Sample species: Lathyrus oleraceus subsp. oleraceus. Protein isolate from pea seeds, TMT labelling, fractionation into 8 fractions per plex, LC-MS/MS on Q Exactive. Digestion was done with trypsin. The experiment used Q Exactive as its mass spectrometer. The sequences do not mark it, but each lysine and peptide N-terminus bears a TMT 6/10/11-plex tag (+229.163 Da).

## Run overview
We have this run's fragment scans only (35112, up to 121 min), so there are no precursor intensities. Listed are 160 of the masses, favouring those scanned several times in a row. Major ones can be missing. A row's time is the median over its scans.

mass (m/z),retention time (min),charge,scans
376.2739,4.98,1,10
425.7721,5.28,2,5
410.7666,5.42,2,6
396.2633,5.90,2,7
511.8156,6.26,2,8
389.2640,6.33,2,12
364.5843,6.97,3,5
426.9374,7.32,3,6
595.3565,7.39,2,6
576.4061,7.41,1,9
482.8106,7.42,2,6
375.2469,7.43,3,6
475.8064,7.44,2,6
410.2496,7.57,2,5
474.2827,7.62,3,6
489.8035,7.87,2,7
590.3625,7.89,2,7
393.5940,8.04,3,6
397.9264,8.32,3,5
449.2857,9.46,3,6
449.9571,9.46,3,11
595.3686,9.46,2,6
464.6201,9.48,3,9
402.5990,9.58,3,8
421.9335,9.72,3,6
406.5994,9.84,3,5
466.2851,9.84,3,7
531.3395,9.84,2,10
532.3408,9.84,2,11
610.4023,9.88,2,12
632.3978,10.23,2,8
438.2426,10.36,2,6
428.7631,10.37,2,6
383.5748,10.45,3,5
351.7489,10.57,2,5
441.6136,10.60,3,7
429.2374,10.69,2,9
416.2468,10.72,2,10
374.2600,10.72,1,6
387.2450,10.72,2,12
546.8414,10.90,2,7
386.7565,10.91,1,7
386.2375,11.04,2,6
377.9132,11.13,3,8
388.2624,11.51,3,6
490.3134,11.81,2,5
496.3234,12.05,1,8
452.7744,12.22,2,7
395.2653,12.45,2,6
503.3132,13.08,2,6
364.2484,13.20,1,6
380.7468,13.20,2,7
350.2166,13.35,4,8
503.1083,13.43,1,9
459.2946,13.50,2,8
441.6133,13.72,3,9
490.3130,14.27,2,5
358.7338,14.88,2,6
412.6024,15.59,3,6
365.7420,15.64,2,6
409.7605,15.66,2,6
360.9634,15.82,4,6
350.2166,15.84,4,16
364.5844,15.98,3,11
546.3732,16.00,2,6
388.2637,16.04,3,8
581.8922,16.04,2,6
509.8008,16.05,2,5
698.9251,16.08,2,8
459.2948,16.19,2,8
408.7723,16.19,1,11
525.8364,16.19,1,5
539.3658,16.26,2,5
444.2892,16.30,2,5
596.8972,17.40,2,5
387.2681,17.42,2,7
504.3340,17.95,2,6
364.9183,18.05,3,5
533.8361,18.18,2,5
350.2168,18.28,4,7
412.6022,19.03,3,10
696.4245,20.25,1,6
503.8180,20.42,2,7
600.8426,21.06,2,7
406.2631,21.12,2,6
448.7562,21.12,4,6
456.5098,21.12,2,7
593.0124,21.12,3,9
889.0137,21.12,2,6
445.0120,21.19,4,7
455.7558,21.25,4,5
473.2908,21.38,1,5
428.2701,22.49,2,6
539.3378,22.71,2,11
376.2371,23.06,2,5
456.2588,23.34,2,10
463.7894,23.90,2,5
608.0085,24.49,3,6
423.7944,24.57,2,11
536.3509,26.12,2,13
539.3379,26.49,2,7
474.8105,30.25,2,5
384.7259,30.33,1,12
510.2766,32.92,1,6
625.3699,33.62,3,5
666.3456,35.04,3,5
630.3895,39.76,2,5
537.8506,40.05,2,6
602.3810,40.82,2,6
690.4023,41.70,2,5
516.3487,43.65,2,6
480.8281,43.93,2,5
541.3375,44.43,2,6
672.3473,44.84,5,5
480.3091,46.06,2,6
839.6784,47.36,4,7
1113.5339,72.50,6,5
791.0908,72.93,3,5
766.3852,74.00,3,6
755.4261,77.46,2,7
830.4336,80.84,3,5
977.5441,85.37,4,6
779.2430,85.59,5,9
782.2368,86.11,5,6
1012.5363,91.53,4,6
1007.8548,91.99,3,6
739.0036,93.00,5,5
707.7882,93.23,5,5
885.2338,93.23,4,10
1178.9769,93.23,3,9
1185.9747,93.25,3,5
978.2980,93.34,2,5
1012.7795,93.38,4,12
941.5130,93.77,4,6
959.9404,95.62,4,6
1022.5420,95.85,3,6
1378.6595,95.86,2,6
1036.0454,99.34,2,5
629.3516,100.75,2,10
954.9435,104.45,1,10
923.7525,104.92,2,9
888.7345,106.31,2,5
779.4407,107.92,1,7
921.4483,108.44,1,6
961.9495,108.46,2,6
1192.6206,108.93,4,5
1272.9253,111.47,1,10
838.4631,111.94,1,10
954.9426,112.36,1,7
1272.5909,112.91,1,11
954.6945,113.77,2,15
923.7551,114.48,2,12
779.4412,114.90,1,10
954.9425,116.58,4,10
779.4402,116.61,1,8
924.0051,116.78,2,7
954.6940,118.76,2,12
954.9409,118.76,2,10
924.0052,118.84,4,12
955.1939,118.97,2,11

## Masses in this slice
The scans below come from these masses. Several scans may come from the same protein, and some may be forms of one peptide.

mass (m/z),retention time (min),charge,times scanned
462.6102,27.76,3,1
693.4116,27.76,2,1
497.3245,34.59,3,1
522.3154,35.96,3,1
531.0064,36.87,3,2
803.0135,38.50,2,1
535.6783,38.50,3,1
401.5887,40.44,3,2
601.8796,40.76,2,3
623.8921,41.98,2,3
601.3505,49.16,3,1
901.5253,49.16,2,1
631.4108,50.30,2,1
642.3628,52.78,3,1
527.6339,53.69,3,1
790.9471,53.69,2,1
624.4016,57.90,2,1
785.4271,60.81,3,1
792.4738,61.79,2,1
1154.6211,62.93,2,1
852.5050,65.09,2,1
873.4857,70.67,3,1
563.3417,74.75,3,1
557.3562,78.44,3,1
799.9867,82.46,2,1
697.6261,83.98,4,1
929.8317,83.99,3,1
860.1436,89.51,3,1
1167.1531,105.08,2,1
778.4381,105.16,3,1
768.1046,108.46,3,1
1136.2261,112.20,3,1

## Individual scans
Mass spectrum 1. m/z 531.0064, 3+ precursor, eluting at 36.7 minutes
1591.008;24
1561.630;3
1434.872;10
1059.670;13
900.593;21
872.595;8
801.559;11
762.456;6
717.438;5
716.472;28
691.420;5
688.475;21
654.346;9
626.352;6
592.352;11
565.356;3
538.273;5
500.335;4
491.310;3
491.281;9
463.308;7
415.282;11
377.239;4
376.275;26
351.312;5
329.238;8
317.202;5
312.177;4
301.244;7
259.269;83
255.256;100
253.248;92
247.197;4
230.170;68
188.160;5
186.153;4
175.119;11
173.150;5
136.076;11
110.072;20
Proposed sequence: KEIAVESK (99%)
From: Uncharacterized protein (KIW84_050953, A0A9D4WKW1)
Fragment annotation:
ion	m/z
whole tag	230.170
b2	716.472
y1	376.275
p	1591.008
b4	900.593
a2	688.475
b3++	415.282
y3	592.352
a3	801.559
a4	872.595
y2	463.308
y5	762.456
y4	691.420
b5++	500.335

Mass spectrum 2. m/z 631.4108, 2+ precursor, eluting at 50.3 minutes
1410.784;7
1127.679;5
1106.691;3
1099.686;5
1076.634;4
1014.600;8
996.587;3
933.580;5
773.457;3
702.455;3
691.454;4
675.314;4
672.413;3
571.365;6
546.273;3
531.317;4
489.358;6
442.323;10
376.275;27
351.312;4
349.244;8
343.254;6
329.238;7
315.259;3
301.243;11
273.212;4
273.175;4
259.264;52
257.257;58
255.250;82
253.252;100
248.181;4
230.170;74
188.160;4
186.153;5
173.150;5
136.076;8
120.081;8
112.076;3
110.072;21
Proposed sequence: VLETTLK (90%)
From: Cupin type-1 domain-containing protein (KIW84_076011, A0A9D5A2S6)
Fragment annotation:
ion	m/z
whole tag	230.170
y1	376.275
a1	301.243
b2	442.323
b1	329.238
b3	571.365
y2	489.358
y6	933.580
y4	691.454
b5	773.457
b4	672.413

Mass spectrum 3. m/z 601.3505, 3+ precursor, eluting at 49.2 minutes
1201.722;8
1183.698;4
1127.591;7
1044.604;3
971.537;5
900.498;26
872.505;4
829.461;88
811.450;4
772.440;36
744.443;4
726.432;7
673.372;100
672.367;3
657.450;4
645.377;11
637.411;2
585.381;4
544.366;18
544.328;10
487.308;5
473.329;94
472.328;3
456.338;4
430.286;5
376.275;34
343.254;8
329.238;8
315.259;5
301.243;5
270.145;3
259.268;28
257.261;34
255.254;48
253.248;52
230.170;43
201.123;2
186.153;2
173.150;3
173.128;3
Proposed sequence: VTGGEVGAASSLAPK (99%)
From: 60S ribosomal protein L12-3 (KIW84_057711, A0A9D4VX85)
Fragment annotation:
ion	m/z
b5	673.372
y2	473.329
b7	829.461
whole tag	230.170
b6	772.440
y1	376.275
b8	900.498
y3	544.366
a5	645.377
b4	544.328
b1	329.238
b11-H2O	1127.591
b3	487.308
b2	430.286
b9	971.537
a1	301.243
a6	744.443
y4	657.450
b7-H2O	811.450
a8	872.505
internal SL-CO	173.128
internal SL	201.123

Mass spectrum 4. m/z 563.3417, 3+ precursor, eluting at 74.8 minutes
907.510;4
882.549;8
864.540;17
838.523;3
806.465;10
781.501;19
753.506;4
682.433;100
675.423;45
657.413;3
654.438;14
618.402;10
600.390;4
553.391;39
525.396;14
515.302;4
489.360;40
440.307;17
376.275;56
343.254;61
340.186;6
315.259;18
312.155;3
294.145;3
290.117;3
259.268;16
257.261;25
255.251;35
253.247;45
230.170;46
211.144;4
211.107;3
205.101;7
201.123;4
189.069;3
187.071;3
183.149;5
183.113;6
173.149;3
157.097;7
Proposed sequence: LPIEVTMGELK (99%)
From: a variant or close relative of NADP-dependent oxidoreductase domain-containing protein (KIW84_035721, A0A9D5B148)
Fragment annotation:
ion	m/z
b4	682.433
b1	343.254
y1	376.275
whole tag	230.170
y4	675.423
y2	489.360
b3	553.391
b5	781.501
a1	315.259
b2	440.307
b6-H2O	864.540
a4	654.438
a3	525.396
y5	806.465
y3	618.402
b6	882.549
internal PIE	340.186
internal VT-H2O	183.113
internal PI-CO	183.149
internal PI	211.144
a5	753.506
internal VT	201.123
y6	907.510
y3-H2O	600.390
y4-H2O	657.413
internal MG	189.069
internal GE	187.071
internal TMG	290.117

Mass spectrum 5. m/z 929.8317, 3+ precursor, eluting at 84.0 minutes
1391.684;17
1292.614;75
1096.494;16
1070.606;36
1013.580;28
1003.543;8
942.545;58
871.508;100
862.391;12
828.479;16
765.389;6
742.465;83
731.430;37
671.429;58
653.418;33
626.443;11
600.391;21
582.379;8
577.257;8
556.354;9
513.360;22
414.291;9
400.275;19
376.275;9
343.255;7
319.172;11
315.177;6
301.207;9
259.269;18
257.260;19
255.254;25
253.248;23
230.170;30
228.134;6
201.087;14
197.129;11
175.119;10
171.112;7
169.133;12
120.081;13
Proposed sequence: AVISAAEAAGLNVVPVSFGVEEESGR (99%)
From: 4-hydroxy-tetrahydrodipicolinate reductase (KIW84_042735, A0A9D4XFA7)
Fragment annotation:
ion	m/z
b7	871.508
b6	742.465
y12	1292.614
b8	942.545
b5	671.429
b10	1070.606
b5-H2O	653.418
whole tag	230.170
b9	1013.580
b3	513.360
b4	600.391
b2	400.275
y13	1391.684
y10	1096.494
internal AE	201.087
immonium F	120.081
internal VP-CO	169.133
y8	862.391
y3	319.172
internal VP	197.129
y1	175.119
b1	301.207
b4-H2O	582.379
y5	577.257
internal GL	171.112
internal LN	228.134

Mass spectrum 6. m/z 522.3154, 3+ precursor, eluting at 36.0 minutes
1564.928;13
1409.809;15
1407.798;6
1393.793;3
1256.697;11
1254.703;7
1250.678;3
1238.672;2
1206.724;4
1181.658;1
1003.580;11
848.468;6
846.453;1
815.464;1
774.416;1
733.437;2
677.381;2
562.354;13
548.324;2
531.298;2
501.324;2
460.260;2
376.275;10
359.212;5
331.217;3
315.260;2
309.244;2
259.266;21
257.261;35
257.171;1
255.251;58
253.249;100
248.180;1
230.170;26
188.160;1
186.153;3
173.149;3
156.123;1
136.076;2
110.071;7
Proposed sequence: ETAKDWK (90%)
From: 60S ribosomal protein L12-3 (KIW84_057711, A0A9D4VX85)
Fragment annotation:
ion	m/z
whole tag	230.170
p	1564.928
y2	562.354
b5	1003.580
y1	376.275
b1	359.212
y6	1206.724
a1	331.217
b3	531.298
b2	460.260
y3	677.381

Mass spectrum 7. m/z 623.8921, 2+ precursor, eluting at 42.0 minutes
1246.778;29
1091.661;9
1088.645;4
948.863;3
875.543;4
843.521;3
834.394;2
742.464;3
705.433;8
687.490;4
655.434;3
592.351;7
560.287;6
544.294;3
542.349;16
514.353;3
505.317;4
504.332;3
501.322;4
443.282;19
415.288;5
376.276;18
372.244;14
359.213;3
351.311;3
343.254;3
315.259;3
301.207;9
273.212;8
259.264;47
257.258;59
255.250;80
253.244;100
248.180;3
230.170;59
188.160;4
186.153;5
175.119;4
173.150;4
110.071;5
Proposed sequence: AAAVLSEK (99%)
From: La protein 1 (KIW84_061051, A0A9D4W3A2)
Fragment annotation:
ion	m/z
whole tag	230.170
p	1246.778
b3	443.282
y1	376.276
b4	542.349
b2	372.244
b1	301.207
y4	705.433
a1	273.212
y3	592.351
a3	415.288
y2	505.317
y6	875.543
b5	655.434
b6	742.464
a4	514.353

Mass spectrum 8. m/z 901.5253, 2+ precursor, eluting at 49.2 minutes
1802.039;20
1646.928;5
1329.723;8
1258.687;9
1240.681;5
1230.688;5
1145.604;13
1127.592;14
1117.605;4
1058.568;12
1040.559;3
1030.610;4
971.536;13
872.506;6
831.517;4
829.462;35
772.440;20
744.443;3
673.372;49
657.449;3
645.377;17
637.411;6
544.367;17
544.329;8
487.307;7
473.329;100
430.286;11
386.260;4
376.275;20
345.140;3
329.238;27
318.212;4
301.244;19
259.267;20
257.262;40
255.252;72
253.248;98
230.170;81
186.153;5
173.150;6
Same neutral mass as scan 3, in a different charge state and at about the same time. Shared peaks include that scan's b5, b6, b7, b9, y1, y2, y3 and y4.
Proposed sequence: VTGGEVGAASSLAPK (99%)
From: 60S ribosomal protein L12-3 (KIW84_057711, A0A9D4VX85)
Fragment annotation:
ion	m/z
y2	473.329
whole tag	230.170
b5	673.372
b7	829.462
b1	329.238
p	1802.039
b6	772.440
y1	376.275
a1	301.244
a5	645.377
y3	544.367
b11-H2O	1127.592
b9	971.536
b11	1145.604
b10	1058.568
b2	430.286
b12	1258.687
b4	544.329
b13	1329.723
b3	487.307
a12	1230.688
b12-H2O	1240.681
a11	1117.605
y6	831.517
y9	1030.610
a6	744.443
internal TGGE	345.140
y4	657.449
b10-H2O	1040.559

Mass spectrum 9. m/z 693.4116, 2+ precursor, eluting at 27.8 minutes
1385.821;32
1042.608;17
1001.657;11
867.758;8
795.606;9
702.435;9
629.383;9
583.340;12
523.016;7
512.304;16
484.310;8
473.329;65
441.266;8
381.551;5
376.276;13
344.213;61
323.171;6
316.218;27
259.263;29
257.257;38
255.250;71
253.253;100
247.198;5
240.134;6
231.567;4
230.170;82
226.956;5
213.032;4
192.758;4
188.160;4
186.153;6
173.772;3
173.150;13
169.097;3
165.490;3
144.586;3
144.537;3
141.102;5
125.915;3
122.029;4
Proposed sequence: NPAATTQPK (99%)
From: Polyadenylate-binding protein rbp45 (KIW84_014910, A0A9D5BPB5)
Fragment annotation:
ion	m/z
whole tag	230.170
y2	473.329
b1	344.213
p	1385.821
a1	316.218
y8	1042.608
b3	512.304
y1	376.276
b4	583.340
y4	702.435
a3	484.310
b2	441.266
internal PAA	240.134

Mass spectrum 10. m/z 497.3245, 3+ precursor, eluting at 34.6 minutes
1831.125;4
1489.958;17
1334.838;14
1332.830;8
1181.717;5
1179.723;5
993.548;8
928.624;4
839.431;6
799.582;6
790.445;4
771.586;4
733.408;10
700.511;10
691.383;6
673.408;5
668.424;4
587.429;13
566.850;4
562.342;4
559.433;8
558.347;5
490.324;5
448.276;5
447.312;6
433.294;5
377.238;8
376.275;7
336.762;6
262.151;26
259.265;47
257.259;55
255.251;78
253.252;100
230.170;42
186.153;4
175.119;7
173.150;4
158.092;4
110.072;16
Proposed sequence: KLVEEGK (90%)
From: NADP-dependent oxidoreductase domain-containing protein (KIW84_035721, A0A9D5B148)
Fragment annotation:
ion	m/z
whole tag	230.170
p	1489.958
b1	587.429
b2	700.511
a1	559.433
y1	376.275
y4	691.383
b3	799.582
y2	433.294
y3	562.342
a3	771.586
y5	790.445
b4	928.624

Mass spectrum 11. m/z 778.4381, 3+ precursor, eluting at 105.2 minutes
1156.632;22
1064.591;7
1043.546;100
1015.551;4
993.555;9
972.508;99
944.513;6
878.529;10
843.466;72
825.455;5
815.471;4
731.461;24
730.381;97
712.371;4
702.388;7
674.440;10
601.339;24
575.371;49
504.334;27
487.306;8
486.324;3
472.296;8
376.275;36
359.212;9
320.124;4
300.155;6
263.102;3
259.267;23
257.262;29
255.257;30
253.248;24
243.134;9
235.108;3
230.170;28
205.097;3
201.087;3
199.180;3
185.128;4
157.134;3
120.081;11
Proposed sequence: ELEELEALLADFGVAQK (99%)
From: Uncharacterized protein (KIW84_050953, A0A9D4WKW1)
Fragment annotation:
ion	m/z
b7	1043.546
b6	972.508
b4	730.381
b5	843.466
y3	575.371
y1	376.275
whole tag	230.170
y2	504.334
b3	601.339
y5	731.461
b8	1156.632
immonium F	120.081
y4	674.440
y6	878.529
b1	359.212
internal LE	243.134
y7	993.555
y2-NH3	487.306
b2	472.296
y8	1064.591
a4	702.388
a6	944.513
internal LAD	300.155
b5-H2O	825.455
a7	1015.551
internal DFG	320.124
internal AL	185.128
b4-H2O	712.371
a5	815.471
internal EA	201.087
y2-H2O	486.324
internal FG	205.097
internal DF-CO	235.108
internal DF	263.102
internal AL-CO	157.134

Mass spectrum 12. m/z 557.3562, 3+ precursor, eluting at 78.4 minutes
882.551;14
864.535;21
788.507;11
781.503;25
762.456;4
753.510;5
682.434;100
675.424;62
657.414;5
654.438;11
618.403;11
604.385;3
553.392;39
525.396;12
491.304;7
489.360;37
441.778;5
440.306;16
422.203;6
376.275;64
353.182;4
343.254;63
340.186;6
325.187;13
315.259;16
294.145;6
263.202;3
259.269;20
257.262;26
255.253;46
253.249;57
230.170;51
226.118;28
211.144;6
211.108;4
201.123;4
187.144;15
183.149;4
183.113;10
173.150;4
Proposed sequence: LPIEVTIGELK (99%)
From: NADP-dependent oxidoreductase domain-containing protein (KIW84_035721, A0A9D5B148)
Fragment annotation:
ion	m/z
b4	682.434
y1	376.275
b1	343.254
y4	675.424
whole tag	230.170
b3	553.392
y2	489.360
b5	781.503
b6-H2O	864.535
a1	315.259
b2	440.306
b6	882.551
a3	525.396
a4	654.438
y3	618.403
y5	788.507
internal VT-H2O	183.113
internal PIE	340.186
internal PI	211.144
y4-H2O	657.414
a5	753.510
internal PI-CO	183.149
internal VT	201.123

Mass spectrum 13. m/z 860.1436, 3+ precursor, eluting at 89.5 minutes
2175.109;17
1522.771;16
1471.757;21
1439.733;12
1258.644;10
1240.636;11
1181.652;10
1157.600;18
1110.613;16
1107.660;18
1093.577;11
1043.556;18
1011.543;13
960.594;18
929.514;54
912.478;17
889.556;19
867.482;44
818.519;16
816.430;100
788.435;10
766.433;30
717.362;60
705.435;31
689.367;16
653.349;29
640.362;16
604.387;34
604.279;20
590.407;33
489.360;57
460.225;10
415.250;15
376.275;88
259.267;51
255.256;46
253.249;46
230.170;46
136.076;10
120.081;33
Proposed sequence: DDGSLVINNTNVFAALDTLK (99%)
From: Uncharacterized protein (KIW84_050953, A0A9D4WKW1)
Fragment annotation:
ion	m/z
b6	816.430
y1	376.275
b5	717.362
y2	489.360
b7	929.514
whole tag	230.170
y3	590.407
immonium F	120.081
y4	705.435
b12	1471.757
b4	604.279
y6	889.556
b9	1157.600
b8	1043.556
y8	1107.660
y7	960.594
a5	689.367
y5	818.519
b10-H2O	1240.636
b10	1258.644
b2	460.225
a6	788.435

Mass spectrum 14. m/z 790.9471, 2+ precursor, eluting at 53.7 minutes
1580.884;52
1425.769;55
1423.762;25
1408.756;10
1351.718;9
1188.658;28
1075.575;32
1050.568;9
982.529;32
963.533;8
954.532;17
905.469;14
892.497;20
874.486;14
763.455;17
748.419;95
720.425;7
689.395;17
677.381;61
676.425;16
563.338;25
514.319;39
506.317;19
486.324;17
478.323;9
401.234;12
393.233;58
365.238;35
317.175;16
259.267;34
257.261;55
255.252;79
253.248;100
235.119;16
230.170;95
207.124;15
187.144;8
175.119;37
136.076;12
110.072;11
Proposed sequence: YIGLSEASAATIR (99%)
From: NADP-dependent oxidoreductase domain-containing protein (KIW84_035721, A0A9D5B148)
Fragment annotation:
ion	m/z
whole tag	230.170
b1	393.233
p	1580.884
y1	175.119
a1	365.238
y11	1075.575
y12	1188.658
b3	563.338
b6	892.497
b2	506.317
b5	763.455
y7	689.395
b4	676.425
b6-H2O	874.486
y9	905.469
immonium Y	136.076
a2	478.323
b8	1050.568
b7	963.533

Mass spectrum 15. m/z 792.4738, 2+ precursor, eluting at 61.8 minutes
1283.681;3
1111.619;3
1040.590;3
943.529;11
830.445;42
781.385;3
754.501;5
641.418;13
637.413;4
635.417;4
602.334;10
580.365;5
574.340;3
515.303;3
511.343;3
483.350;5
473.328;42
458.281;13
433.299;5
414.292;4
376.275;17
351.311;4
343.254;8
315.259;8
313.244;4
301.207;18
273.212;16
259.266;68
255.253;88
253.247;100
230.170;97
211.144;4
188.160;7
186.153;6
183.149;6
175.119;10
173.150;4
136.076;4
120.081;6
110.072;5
Proposed sequence: LDGSIDLPAPK (99%)
From: Cupin type-1 domain-containing protein (KIW84_076011, A0A9D5A2S6)
Fragment annotation:
ion	m/z
whole tag	230.170
b6	830.445
y2	473.328
y1	376.275
b2	458.281
y4	641.418
b7	943.529
b4	602.334
a1	315.259
b1	343.254
y5	754.501
b3	515.303
b8	1040.590
a4	574.340
b9	1111.619

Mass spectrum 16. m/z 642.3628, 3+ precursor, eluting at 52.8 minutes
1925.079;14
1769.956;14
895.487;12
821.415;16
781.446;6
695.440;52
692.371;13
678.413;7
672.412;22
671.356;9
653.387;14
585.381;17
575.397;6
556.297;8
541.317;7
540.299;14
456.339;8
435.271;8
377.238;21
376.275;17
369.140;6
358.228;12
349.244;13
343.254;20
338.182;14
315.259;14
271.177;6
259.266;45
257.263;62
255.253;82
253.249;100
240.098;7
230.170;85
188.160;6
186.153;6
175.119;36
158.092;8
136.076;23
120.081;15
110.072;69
Proposed sequence: LLESLSQDDYRK (99%)
From: NADP-dependent oxidoreductase domain-containing protein (KIW84_035721, A0A9D5B148)
Fragment annotation:
ion	m/z
whole tag	230.170
y3	695.440
immonium Y	136.076
b4	672.412
b1	343.254
y1	376.275
b3	585.381
p	1925.079
a1	315.259
b2	456.339
y3-NH3	678.413

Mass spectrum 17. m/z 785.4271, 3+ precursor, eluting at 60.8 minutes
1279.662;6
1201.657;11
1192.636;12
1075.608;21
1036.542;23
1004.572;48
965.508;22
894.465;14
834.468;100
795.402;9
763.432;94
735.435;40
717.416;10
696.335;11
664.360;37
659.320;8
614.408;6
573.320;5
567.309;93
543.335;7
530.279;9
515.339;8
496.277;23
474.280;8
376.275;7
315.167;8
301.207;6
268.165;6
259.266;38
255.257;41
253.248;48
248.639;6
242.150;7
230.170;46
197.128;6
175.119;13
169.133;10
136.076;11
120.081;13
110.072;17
Proposed sequence: EHAPVALGASGVAAVVAESYAR (99%)
From: 3-isopropylmalate dehydratase (KIW84_077062, A0A9D5A355)
Fragment annotation:
ion	m/z
b6	834.468
b5	763.432
b3	567.309
b8	1004.572
whole tag	230.170
a5	735.435
b4	664.360
y10	1036.542
b2	496.277
y9	965.508
b9	1075.608
immonium H	110.072
y8	894.465
y1	175.119
y12	1192.636
immonium Y	136.076
b11-H2O	1201.657
y6	696.335
internal PV-CO	169.133
y7	795.402
b7++	474.280
internal ASGV	315.167
internal ALG	242.150
b2++	248.639
internal APV	268.165
y13	1279.662
internal PV	197.128

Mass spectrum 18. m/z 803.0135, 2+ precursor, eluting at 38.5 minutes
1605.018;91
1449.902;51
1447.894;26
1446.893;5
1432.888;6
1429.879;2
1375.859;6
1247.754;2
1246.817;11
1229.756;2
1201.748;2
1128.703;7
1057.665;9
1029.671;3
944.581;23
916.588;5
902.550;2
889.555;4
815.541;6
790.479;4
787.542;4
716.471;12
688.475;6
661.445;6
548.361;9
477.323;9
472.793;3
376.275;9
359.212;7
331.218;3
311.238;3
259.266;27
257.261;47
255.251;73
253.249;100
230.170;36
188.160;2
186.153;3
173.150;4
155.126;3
Proposed sequence: EKVELATK (99%)
From: NADP-dependent oxidoreductase domain-containing protein (KIW84_035721, A0A9D5B148)
Fragment annotation:
ion	m/z
p	1605.018
whole tag	230.170
b4	944.581
b2	716.471
y7	1246.817
b5	1057.665
y3	548.361
y1	376.275
y2	477.323
b1	359.212
b6	1128.703
y4	661.445
a2	688.475
b3	815.541
a4	916.588
y5	790.479
y6	889.555
a3	787.542
a5	1029.671
a1	331.218
b4++	472.793
b7	1229.756
a7	1201.748

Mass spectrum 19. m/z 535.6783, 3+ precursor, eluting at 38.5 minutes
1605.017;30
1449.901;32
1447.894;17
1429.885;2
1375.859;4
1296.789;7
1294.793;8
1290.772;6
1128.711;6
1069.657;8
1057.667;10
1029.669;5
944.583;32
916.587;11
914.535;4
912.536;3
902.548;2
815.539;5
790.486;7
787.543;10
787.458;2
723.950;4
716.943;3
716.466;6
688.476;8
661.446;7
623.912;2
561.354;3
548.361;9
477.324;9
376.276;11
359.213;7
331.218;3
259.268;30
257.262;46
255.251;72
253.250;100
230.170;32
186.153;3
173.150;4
Same neutral mass as scan 18, in a different charge state and at about the same time. The peaks in common include scan 18's b4, b5, b6, y1, y2, y3, y4 and y5.
Proposed sequence: EKVELATK (99%)
From: NADP-dependent oxidoreductase domain-containing protein (KIW84_035721, A0A9D5B148)
Fragment annotation:
ion	m/z
whole tag	230.170
b4	944.583
p	1605.017
y1	376.276
a4	916.587
a3	787.543
b5	1057.667
y2	477.324
y3	548.361
a2	688.476
y4	661.446
y5	790.486
b1	359.213
b2	716.466
b6	1128.711
b3	815.539
a5	1029.669
a1	331.218
y7++	623.912

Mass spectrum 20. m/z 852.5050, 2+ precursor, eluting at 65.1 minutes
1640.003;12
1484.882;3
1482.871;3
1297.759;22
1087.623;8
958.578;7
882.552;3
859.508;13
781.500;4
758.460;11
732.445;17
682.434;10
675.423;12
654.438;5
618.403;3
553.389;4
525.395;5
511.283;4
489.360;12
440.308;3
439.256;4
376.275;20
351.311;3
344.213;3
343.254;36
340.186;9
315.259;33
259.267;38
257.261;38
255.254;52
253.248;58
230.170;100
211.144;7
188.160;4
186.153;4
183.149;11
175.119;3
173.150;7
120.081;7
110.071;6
Relative to scan 4, the neutral mass is about 15.99 Da heavier. Recurring here: that scan's b3, b4, b5, b6, y1, y2, y3 and y4.
Proposed sequence: LPIEVTM[Oxidation]GELK (99%)
From: a variant or close relative of NADP-dependent oxidoreductase domain-containing protein (KIW84_035721, A0A9D5B148)
Fragment annotation:
ion	m/z
whole tag	230.170
b1	343.254
a1	315.259
y10-CH4SO	1297.759
y1	376.275
y6-CH4SO	859.508
y2	489.360
y4	675.423
y5-CH4SO	758.460
b4	682.434
internal PIE	340.186
y8-CH4SO	1087.623
y7-CH4SO	958.578
a3	525.395
a4	654.438
b5	781.500
internal PIEV	439.256
b3	553.389
y3	618.403
b2	440.308
b6	882.552

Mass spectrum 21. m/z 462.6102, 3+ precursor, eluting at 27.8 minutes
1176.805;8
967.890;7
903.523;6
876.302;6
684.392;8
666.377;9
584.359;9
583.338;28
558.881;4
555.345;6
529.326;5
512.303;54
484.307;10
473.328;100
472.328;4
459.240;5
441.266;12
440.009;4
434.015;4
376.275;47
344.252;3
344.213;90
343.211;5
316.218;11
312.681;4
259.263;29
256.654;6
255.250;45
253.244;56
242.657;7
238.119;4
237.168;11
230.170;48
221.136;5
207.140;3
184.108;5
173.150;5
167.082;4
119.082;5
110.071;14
The same neutral mass as scan 9, at another charge and at about the same time. The peaks in common include that scan's b1, b2, b3, b4, y1 and y2.
Proposed sequence: NPAATTQPK (99%)
From: Polyadenylate-binding protein rbp45 (KIW84_014910, A0A9D5BPB5)
Fragment annotation:
ion	m/z
y2	473.328
b1	344.213
b3	512.303
whole tag	230.170
y1	376.275
b4	583.338
b2	441.266
a1	316.218
y2++	237.168
a3	484.307
b5-H2O	666.377
y3-NH3	584.359
b5	684.392
a4	555.345
y4-NH3++	343.211

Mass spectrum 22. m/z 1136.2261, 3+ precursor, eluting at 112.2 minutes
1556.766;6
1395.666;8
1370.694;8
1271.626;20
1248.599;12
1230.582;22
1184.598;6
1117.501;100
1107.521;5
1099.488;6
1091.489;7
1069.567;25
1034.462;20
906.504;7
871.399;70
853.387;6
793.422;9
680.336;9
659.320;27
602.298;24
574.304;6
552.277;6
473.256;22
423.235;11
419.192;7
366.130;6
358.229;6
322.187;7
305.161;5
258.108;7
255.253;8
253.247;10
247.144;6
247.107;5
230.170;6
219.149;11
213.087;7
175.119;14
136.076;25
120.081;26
Proposed sequence: QDEGPDYTIFVGDLAADVSDYLLQETFR (99%)
From: Polyadenylate-binding protein rbp45 (KIW84_014910, A0A9D5BPB5)
Fragment annotation:
ion	m/z
b8-H2O	1117.501
b6	871.399
b4	659.320
immonium F	120.081
immonium Y	136.076
y8	1069.567
b3	602.298
b2	473.256
b9-H2O	1230.582
b7	1034.462
y10	1271.626
y1	175.119
b9	1248.599
y3	423.235
internal FV-CO	219.149
y5	680.336
y6	793.422
b10	1395.666
y11	1370.694
internal QE	258.108
y7	906.504
y2	322.187
internal PD	213.087
internal FVGD	419.192
y4	552.277
internal FV	247.144
y13	1556.766
internal SDY	366.130
b1	358.229
b6-H2O	853.387
whole tag	230.170
a3	574.304
y9	1184.598
y2-NH3	305.161

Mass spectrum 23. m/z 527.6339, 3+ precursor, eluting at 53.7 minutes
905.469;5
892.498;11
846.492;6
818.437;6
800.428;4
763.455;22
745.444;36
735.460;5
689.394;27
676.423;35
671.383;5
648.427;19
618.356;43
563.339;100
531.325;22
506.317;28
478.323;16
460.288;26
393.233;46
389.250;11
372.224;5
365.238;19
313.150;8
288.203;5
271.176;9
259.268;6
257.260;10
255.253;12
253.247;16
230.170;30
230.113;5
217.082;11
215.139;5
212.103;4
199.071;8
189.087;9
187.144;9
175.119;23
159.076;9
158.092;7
The same neutral mass as scan 14, at another charge and at about the same time. Recurring here: scan 14's b2, b3, b4, b5, b6, y1, y7 and y9.
Proposed sequence: YIGLSEASAATIR (99%)
From: NADP-dependent oxidoreductase domain-containing protein (KIW84_035721, A0A9D5B148)
Fragment annotation:
ion	m/z
b3	563.339
b1	393.233
y6	618.356
b5-H2O	745.444
b4	676.423
whole tag	230.170
b2	506.317
y7	689.394
y4	460.288
y1	175.119
y5	531.325
b5	763.455
a4	648.427
a1	365.238
a2	478.323
internal SE	217.082
b6	892.498
y3	389.250
y2-NH3	271.176
internal AS	159.076
internal SE-CO	189.087
internal TI-CO	187.144
internal SE-H2O	199.071
y1-NH3	158.092
y8	818.437
y7-H2O	671.383
y9	905.469
y2	288.203
internal TI	215.139
a5	735.460
internal ASA	230.113
y3-NH3	372.224
y8-H2O	800.428
internal ASA-H2O	212.103

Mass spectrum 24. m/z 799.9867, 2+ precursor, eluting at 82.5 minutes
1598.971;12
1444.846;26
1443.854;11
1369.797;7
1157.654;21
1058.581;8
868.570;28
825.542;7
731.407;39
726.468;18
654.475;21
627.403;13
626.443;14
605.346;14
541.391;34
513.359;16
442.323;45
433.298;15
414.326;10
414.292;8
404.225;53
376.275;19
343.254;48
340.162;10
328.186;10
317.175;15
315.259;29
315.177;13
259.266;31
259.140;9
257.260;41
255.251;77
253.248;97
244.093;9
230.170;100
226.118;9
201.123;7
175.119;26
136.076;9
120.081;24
Proposed sequence: LVVIVDVIDQTR (99%)
From: Large ribosomal subunit protein eL14 (P55844)
Fragment annotation:
ion	m/z
whole tag	230.170
y3	404.225
b1	343.254
b2	442.323
y6	731.407
b3	541.391
a1	315.259
b6	868.570
y1	175.119
b4	654.475
y10	1157.654
p	1598.971
a2	414.326
internal IVD	328.186
y2-NH3	259.140
y9	1058.581

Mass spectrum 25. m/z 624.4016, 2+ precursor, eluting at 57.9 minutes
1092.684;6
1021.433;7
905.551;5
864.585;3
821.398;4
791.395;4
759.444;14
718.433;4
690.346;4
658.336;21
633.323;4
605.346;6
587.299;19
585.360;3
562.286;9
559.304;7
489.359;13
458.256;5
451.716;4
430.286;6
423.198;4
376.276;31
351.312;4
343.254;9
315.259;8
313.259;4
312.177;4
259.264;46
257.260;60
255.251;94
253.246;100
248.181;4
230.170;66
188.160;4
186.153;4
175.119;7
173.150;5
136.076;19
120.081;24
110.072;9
Proposed sequence: LSLTDLK (45%) / LSLTDIK (45%)
From: Large ribosomal subunit protein eL14 (P55844)
Fragment annotation, taking the likeliest candidate:
ion	m/z
whole tag	230.170
y1	376.276
b5	759.444
y2	489.359
b1	343.254
a1	315.259
b2	430.286
y6	905.551

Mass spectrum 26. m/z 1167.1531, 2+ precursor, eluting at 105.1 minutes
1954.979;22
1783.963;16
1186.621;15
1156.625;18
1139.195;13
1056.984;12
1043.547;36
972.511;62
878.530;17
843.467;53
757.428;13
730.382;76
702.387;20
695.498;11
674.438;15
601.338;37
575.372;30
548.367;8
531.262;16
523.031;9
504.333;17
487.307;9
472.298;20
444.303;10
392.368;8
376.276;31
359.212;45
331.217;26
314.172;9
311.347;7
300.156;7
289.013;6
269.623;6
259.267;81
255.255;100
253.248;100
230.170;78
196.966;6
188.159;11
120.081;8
Same neutral mass as scan 11, in a different charge state and at about the same time. The peaks in common include scan 11's b6, b7, b8, y1, y2, y3, y4 and y6.
Proposed sequence: ELEELEALLADFGVAQK (99%)
From: Uncharacterized protein (KIW84_050953, A0A9D4WKW1)
Fragment annotation:
ion	m/z
whole tag	230.170
b4	730.382
b6	972.511
b5	843.467
b1	359.212
b3	601.338
b7	1043.547
y1	376.276
y3	575.372
a1	331.217
a4	702.387
b2	472.298
b8	1156.625
y2	504.333
y6	878.530
y4	674.438
a2	444.303
y2-NH3	487.307
internal LEA	314.172
immonium F	120.081
internal LAD	300.156

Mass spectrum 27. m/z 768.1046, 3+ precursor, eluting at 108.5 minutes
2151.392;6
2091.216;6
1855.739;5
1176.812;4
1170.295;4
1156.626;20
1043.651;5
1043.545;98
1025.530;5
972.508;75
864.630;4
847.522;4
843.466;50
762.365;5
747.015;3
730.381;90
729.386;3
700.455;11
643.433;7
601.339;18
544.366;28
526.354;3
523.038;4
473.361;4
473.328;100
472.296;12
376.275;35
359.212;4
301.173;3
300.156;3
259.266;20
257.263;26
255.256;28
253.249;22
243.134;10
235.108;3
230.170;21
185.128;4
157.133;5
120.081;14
Proposed sequence: ELEELEALLADFGVAPK (99%)
From: a variant or close relative of Uncharacterized protein (KIW84_050953, A0A9D4WKW1)
Fragment annotation:
ion	m/z
y2	473.328
b7	1043.545
b4	730.381
b6	972.508
b5	843.466
y1	376.275
y3	544.366
whole tag	230.170
b8	1156.626
b3	601.339
immonium F	120.081
b2	472.296
y5	700.455
internal LE	243.134
y4	643.433
b7-H2O	1025.530
internal AL-CO	157.133
b1	359.212
y6	847.522
internal AL	185.128
y3-H2O	526.354
internal LAD	300.156

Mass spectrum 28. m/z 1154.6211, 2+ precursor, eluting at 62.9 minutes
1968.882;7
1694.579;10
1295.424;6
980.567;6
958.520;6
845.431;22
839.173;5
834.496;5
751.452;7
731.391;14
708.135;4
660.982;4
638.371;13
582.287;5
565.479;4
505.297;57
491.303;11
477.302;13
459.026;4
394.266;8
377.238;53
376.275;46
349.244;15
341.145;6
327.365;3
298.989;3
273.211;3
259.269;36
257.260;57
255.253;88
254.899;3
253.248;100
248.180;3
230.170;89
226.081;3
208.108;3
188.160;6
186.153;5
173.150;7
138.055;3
Proposed sequence: FQPENLQQNQTIFDK (99%)
From: NADP-dependent oxidoreductase domain-containing protein (KIW84_035721, A0A9D5B148)
Fragment annotation:
ion	m/z
whole tag	230.170
b2	505.297
b1	377.238
y1	376.275
b5	845.431
a1	349.244
b4	731.391
y3	638.371
a2	477.302
y2	491.303
y4	751.452
b6	958.520
internal PEN	341.145
y6	980.567
internal PENLQ	582.287
y5-H2O	834.496

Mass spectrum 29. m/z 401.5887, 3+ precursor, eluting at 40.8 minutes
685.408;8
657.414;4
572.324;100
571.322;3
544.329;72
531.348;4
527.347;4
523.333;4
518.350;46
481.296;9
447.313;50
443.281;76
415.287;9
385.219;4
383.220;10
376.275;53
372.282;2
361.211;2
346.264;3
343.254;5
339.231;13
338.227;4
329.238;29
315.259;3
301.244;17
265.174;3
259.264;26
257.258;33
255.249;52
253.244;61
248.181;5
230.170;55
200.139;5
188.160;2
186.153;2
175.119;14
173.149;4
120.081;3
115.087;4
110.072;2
Proposed sequence: VNELAAK (99%)
From: NADP-dependent oxidoreductase domain-containing protein (KIW84_035721, A0A9D5B148)
Fragment annotation:
ion	m/z
b3	572.324
b2	443.281
a3	544.329
whole tag	230.170
y1	376.275
y2	447.313
y3	518.350
b1	329.238
a1	301.244
a2	415.287
b4	685.408
a4	657.414

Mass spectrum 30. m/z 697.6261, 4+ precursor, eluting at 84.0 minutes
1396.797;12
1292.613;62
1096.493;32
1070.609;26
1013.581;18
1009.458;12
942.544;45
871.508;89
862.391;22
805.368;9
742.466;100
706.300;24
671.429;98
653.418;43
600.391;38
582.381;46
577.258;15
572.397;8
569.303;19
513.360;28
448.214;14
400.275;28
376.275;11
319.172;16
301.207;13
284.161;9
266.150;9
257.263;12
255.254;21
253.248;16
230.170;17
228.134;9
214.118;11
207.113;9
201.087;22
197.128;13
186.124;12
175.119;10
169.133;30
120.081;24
The same neutral mass as scan 5, in a different charge state and at about the same time. The peaks in common include scan 5's b9, b10, y1, y3, y5, y8, y10 and y12.
Proposed sequence: AVISAAEAAGLNVVPVSFGVEEESGR (99%)
From: 4-hydroxy-tetrahydrodipicolinate reductase (KIW84_042735, A0A9D4XFA7)
Fragment annotation:
ion	m/z
b6	742.466
b5	671.429
b7	871.508
y12	1292.613
b4-H2O	582.381
b8	942.544
b5-H2O	653.418
b4	600.391
y10	1096.493
internal VP-CO	169.133
b3	513.360
b2	400.275
b10	1070.609
immonium F	120.081
y6	706.300
y8	862.391
internal AE	201.087
b9	1013.581
whole tag	230.170
y3	319.172
y5	577.258
y4	448.214
internal VP	197.128
b1	301.207
internal NV-CO	186.124
b13	1396.797
y9	1009.458
internal NV	214.118
y1	175.119
y7	805.368
internal PVS	284.161
internal PVS-H2O	266.150
internal LN	228.134
a4	572.397

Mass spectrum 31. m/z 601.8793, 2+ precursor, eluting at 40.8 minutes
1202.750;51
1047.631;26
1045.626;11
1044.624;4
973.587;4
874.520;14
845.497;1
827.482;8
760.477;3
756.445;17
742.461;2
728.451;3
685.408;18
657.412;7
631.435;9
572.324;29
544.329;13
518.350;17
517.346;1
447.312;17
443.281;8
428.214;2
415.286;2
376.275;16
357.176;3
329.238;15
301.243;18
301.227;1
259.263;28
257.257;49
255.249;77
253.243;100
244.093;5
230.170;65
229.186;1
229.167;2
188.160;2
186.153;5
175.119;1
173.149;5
Same neutral mass as scan 29, at another charge and at about the same time. Recurring here: scan 29's b1, b2, b3, b4, y1, y2 and y3.
Proposed sequence: VNELAAK (99%)
From: NADP-dependent oxidoreductase domain-containing protein (KIW84_035721, A0A9D5B148)
Fragment annotation:
ion	m/z
whole tag	230.170
p	1202.750
b3	572.324
b4	685.408
a1	301.243
y3	518.350
b5	756.445
y2	447.312
y1	376.275
b1	329.238
y6	874.520
a3	544.329
y4	631.435
b2	443.281
b6	827.482
a4	657.412
y5	760.477
a5	728.451
internal NEL	357.176
a2	415.286
y5-H2O	742.461
internal NELA	428.214

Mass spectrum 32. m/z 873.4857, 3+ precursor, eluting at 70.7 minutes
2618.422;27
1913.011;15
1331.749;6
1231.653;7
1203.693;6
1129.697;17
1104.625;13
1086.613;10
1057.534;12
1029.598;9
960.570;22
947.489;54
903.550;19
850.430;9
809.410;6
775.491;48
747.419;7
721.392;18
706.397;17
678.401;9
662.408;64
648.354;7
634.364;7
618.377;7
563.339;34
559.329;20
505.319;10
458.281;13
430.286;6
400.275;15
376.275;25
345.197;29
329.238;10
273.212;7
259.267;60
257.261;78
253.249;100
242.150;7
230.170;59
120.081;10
Proposed sequence: VAYVLQGSGVAGIVQPESEEK (99%)
From: Cupin type-1 domain-containing protein (KIW84_076011, A0A9D5A2S6)
Fragment annotation:
ion	m/z
b4	662.408
whole tag	230.170
y6	947.489
b5	775.491
b3	563.339
y1	376.275
b7	960.570
b6	903.550
y4	721.392
b2	400.275
b9	1104.625
y7-H2O	1057.534
b1	329.238
y2	505.319
b9-H2O	1086.613
b8-H2O	1029.598
y5	850.430
internal LQ	242.150
y3	634.364
b10	1203.693
b12	1331.749

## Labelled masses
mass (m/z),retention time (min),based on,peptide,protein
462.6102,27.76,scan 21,NPAATTQPK,Polyadenylate-binding protein rbp45 (A0A9D5BPB5)
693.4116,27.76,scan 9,NPAATTQPK,Polyadenylate-binding protein rbp45 (A0A9D5BPB5)
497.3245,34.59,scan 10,KLVEEGK,NADP-dependent oxidoreductase domain-containing protein (A0A9D5B148)
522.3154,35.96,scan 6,ETAKDWK,60S ribosomal protein L12-3 (A0A9D4VX85)
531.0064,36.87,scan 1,KEIAVESK,Uncharacterized protein (A0A9D4WKW1)
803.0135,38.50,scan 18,EKVELATK,NADP-dependent oxidoreductase domain-containing protein (A0A9D5B148)
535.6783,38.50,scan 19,EKVELATK,NADP-dependent oxidoreductase domain-containing protein (A0A9D5B148)
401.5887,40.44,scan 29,VNELAAK,NADP-dependent oxidoreductase domain-containing protein (A0A9D5B148)
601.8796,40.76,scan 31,VNELAAK,NADP-dependent oxidoreductase domain-containing protein (A0A9D5B148)
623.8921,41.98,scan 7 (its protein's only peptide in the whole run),AAAVLSEK,La protein 1 (A0A9D4W3A2) (rests on one peptide)
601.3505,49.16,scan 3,VTGGEVGAASSLAPK,60S ribosomal protein L12-3 (A0A9D4VX85)
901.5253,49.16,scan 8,VTGGEVGAASSLAPK,60S ribosomal protein L12-3 (A0A9D4VX85)
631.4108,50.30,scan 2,VLETTLK,Cupin type-1 domain-containing protein (A0A9D5A2S6)
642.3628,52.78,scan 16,LLESLSQDDYRK,NADP-dependent oxidoreductase domain-containing protein (A0A9D5B148)
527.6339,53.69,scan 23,YIGLSEASAATIR,NADP-dependent oxidoreductase domain-containing protein (A0A9D5B148)
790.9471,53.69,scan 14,YIGLSEASAATIR,NADP-dependent oxidoreductase domain-containing protein (A0A9D5B148)
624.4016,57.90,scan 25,LSLTDLK (I or L uncertain),Large ribosomal subunit protein eL14 (P55844)
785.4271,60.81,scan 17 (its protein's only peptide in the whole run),EHAPVALGASGVAAVVAESYAR,3-isopropylmalate dehydratase (A0A9D5A355) (rests on one peptide)
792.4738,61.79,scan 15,LDGSIDLPAPK,Cupin type-1 domain-containing protein (A0A9D5A2S6)
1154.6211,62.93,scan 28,FQPENLQQNQTIFDK,NADP-dependent oxidoreductase domain-containing protein (A0A9D5B148)
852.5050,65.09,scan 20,LPIEVTM[Oxidation]GELK,a variant or close relative of NADP-dependent oxidoreductase domain-containing protein (A0A9D5B148)
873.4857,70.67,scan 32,VAYVLQGSGVAGIVQPESEEK,Cupin type-1 domain-containing protein (A0A9D5A2S6)
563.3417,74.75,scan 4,LPIEVTMGELK,a variant or close relative of NADP-dependent oxidoreductase domain-containing protein (A0A9D5B148)
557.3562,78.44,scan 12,LPIEVTIGELK,NADP-dependent oxidoreductase domain-containing protein (A0A9D5B148)
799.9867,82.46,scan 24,LVVIVDVIDQTR,Large ribosomal subunit protein eL14 (P55844)
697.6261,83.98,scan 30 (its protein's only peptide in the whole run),AVISAAEAAGLNVVPVSFGVEEESGR,4-hydroxy-tetrahydrodipicolinate reductase (A0A9D4XFA7) (rests on one peptide)
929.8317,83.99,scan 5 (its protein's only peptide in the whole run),AVISAAEAAGLNVVPVSFGVEEESGR,4-hydroxy-tetrahydrodipicolinate reductase (A0A9D4XFA7) (rests on one peptide)
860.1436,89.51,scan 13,DDGSLVINNTNVFAALDTLK,Uncharacterized protein (A0A9D4WKW1)
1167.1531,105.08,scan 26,ELEELEALLADFGVAQK,Uncharacterized protein (A0A9D4WKW1)
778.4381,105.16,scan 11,ELEELEALLADFGVAQK,Uncharacterized protein (A0A9D4WKW1)
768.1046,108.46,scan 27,ELEELEALLADFGVAPK,a variant or close relative of Uncharacterized protein (A0A9D4WKW1)
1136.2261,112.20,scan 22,QDEGPDYTIFVGDLAADVSDYLLQETFR,Polyadenylate-binding protein rbp45 (A0A9D5BPB5)

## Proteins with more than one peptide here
- Scans 1, 11, 13, 26 and 27: 4 peptides of Uncharacterized protein (KIW84_050953, A0A9D4WKW1) or of its close relatives.
- Scans 2, 15 and 32: 3 peptides of Cupin type-1 domain-containing protein (KIW84_076011, A0A9D5A2S6). These scans cover residues 60-80, 171-181 and 268-274 of its 356 residues.
- Scans 3, 6 and 8: 2 peptides of 60S ribosomal protein L12-3 (KIW84_057711, A0A9D4VX85). These scans cover residues 17-31 and 49-55 of its 166 residues.
- Scans 4, 10, 12, 14, 16, 18, 19, 20, 23, 28, 29 and 31: 8 peptides of NADP-dependent oxidoreductase domain-containing protein (KIW84_035721, A0A9D5B148) or of its close relatives.
- Scans 9, 21 and 22: 2 peptides of Polyadenylate-binding protein rbp45 (KIW84_014910, A0A9D5BPB5). These scans cover residues 148-175 and 235-243 of its 401 residues.
- Scans 24 and 25: 2 peptides of Large ribosomal subunit protein eL14 (P55844). These scans cover residues 24-35 and 53-59 of its 133 residues.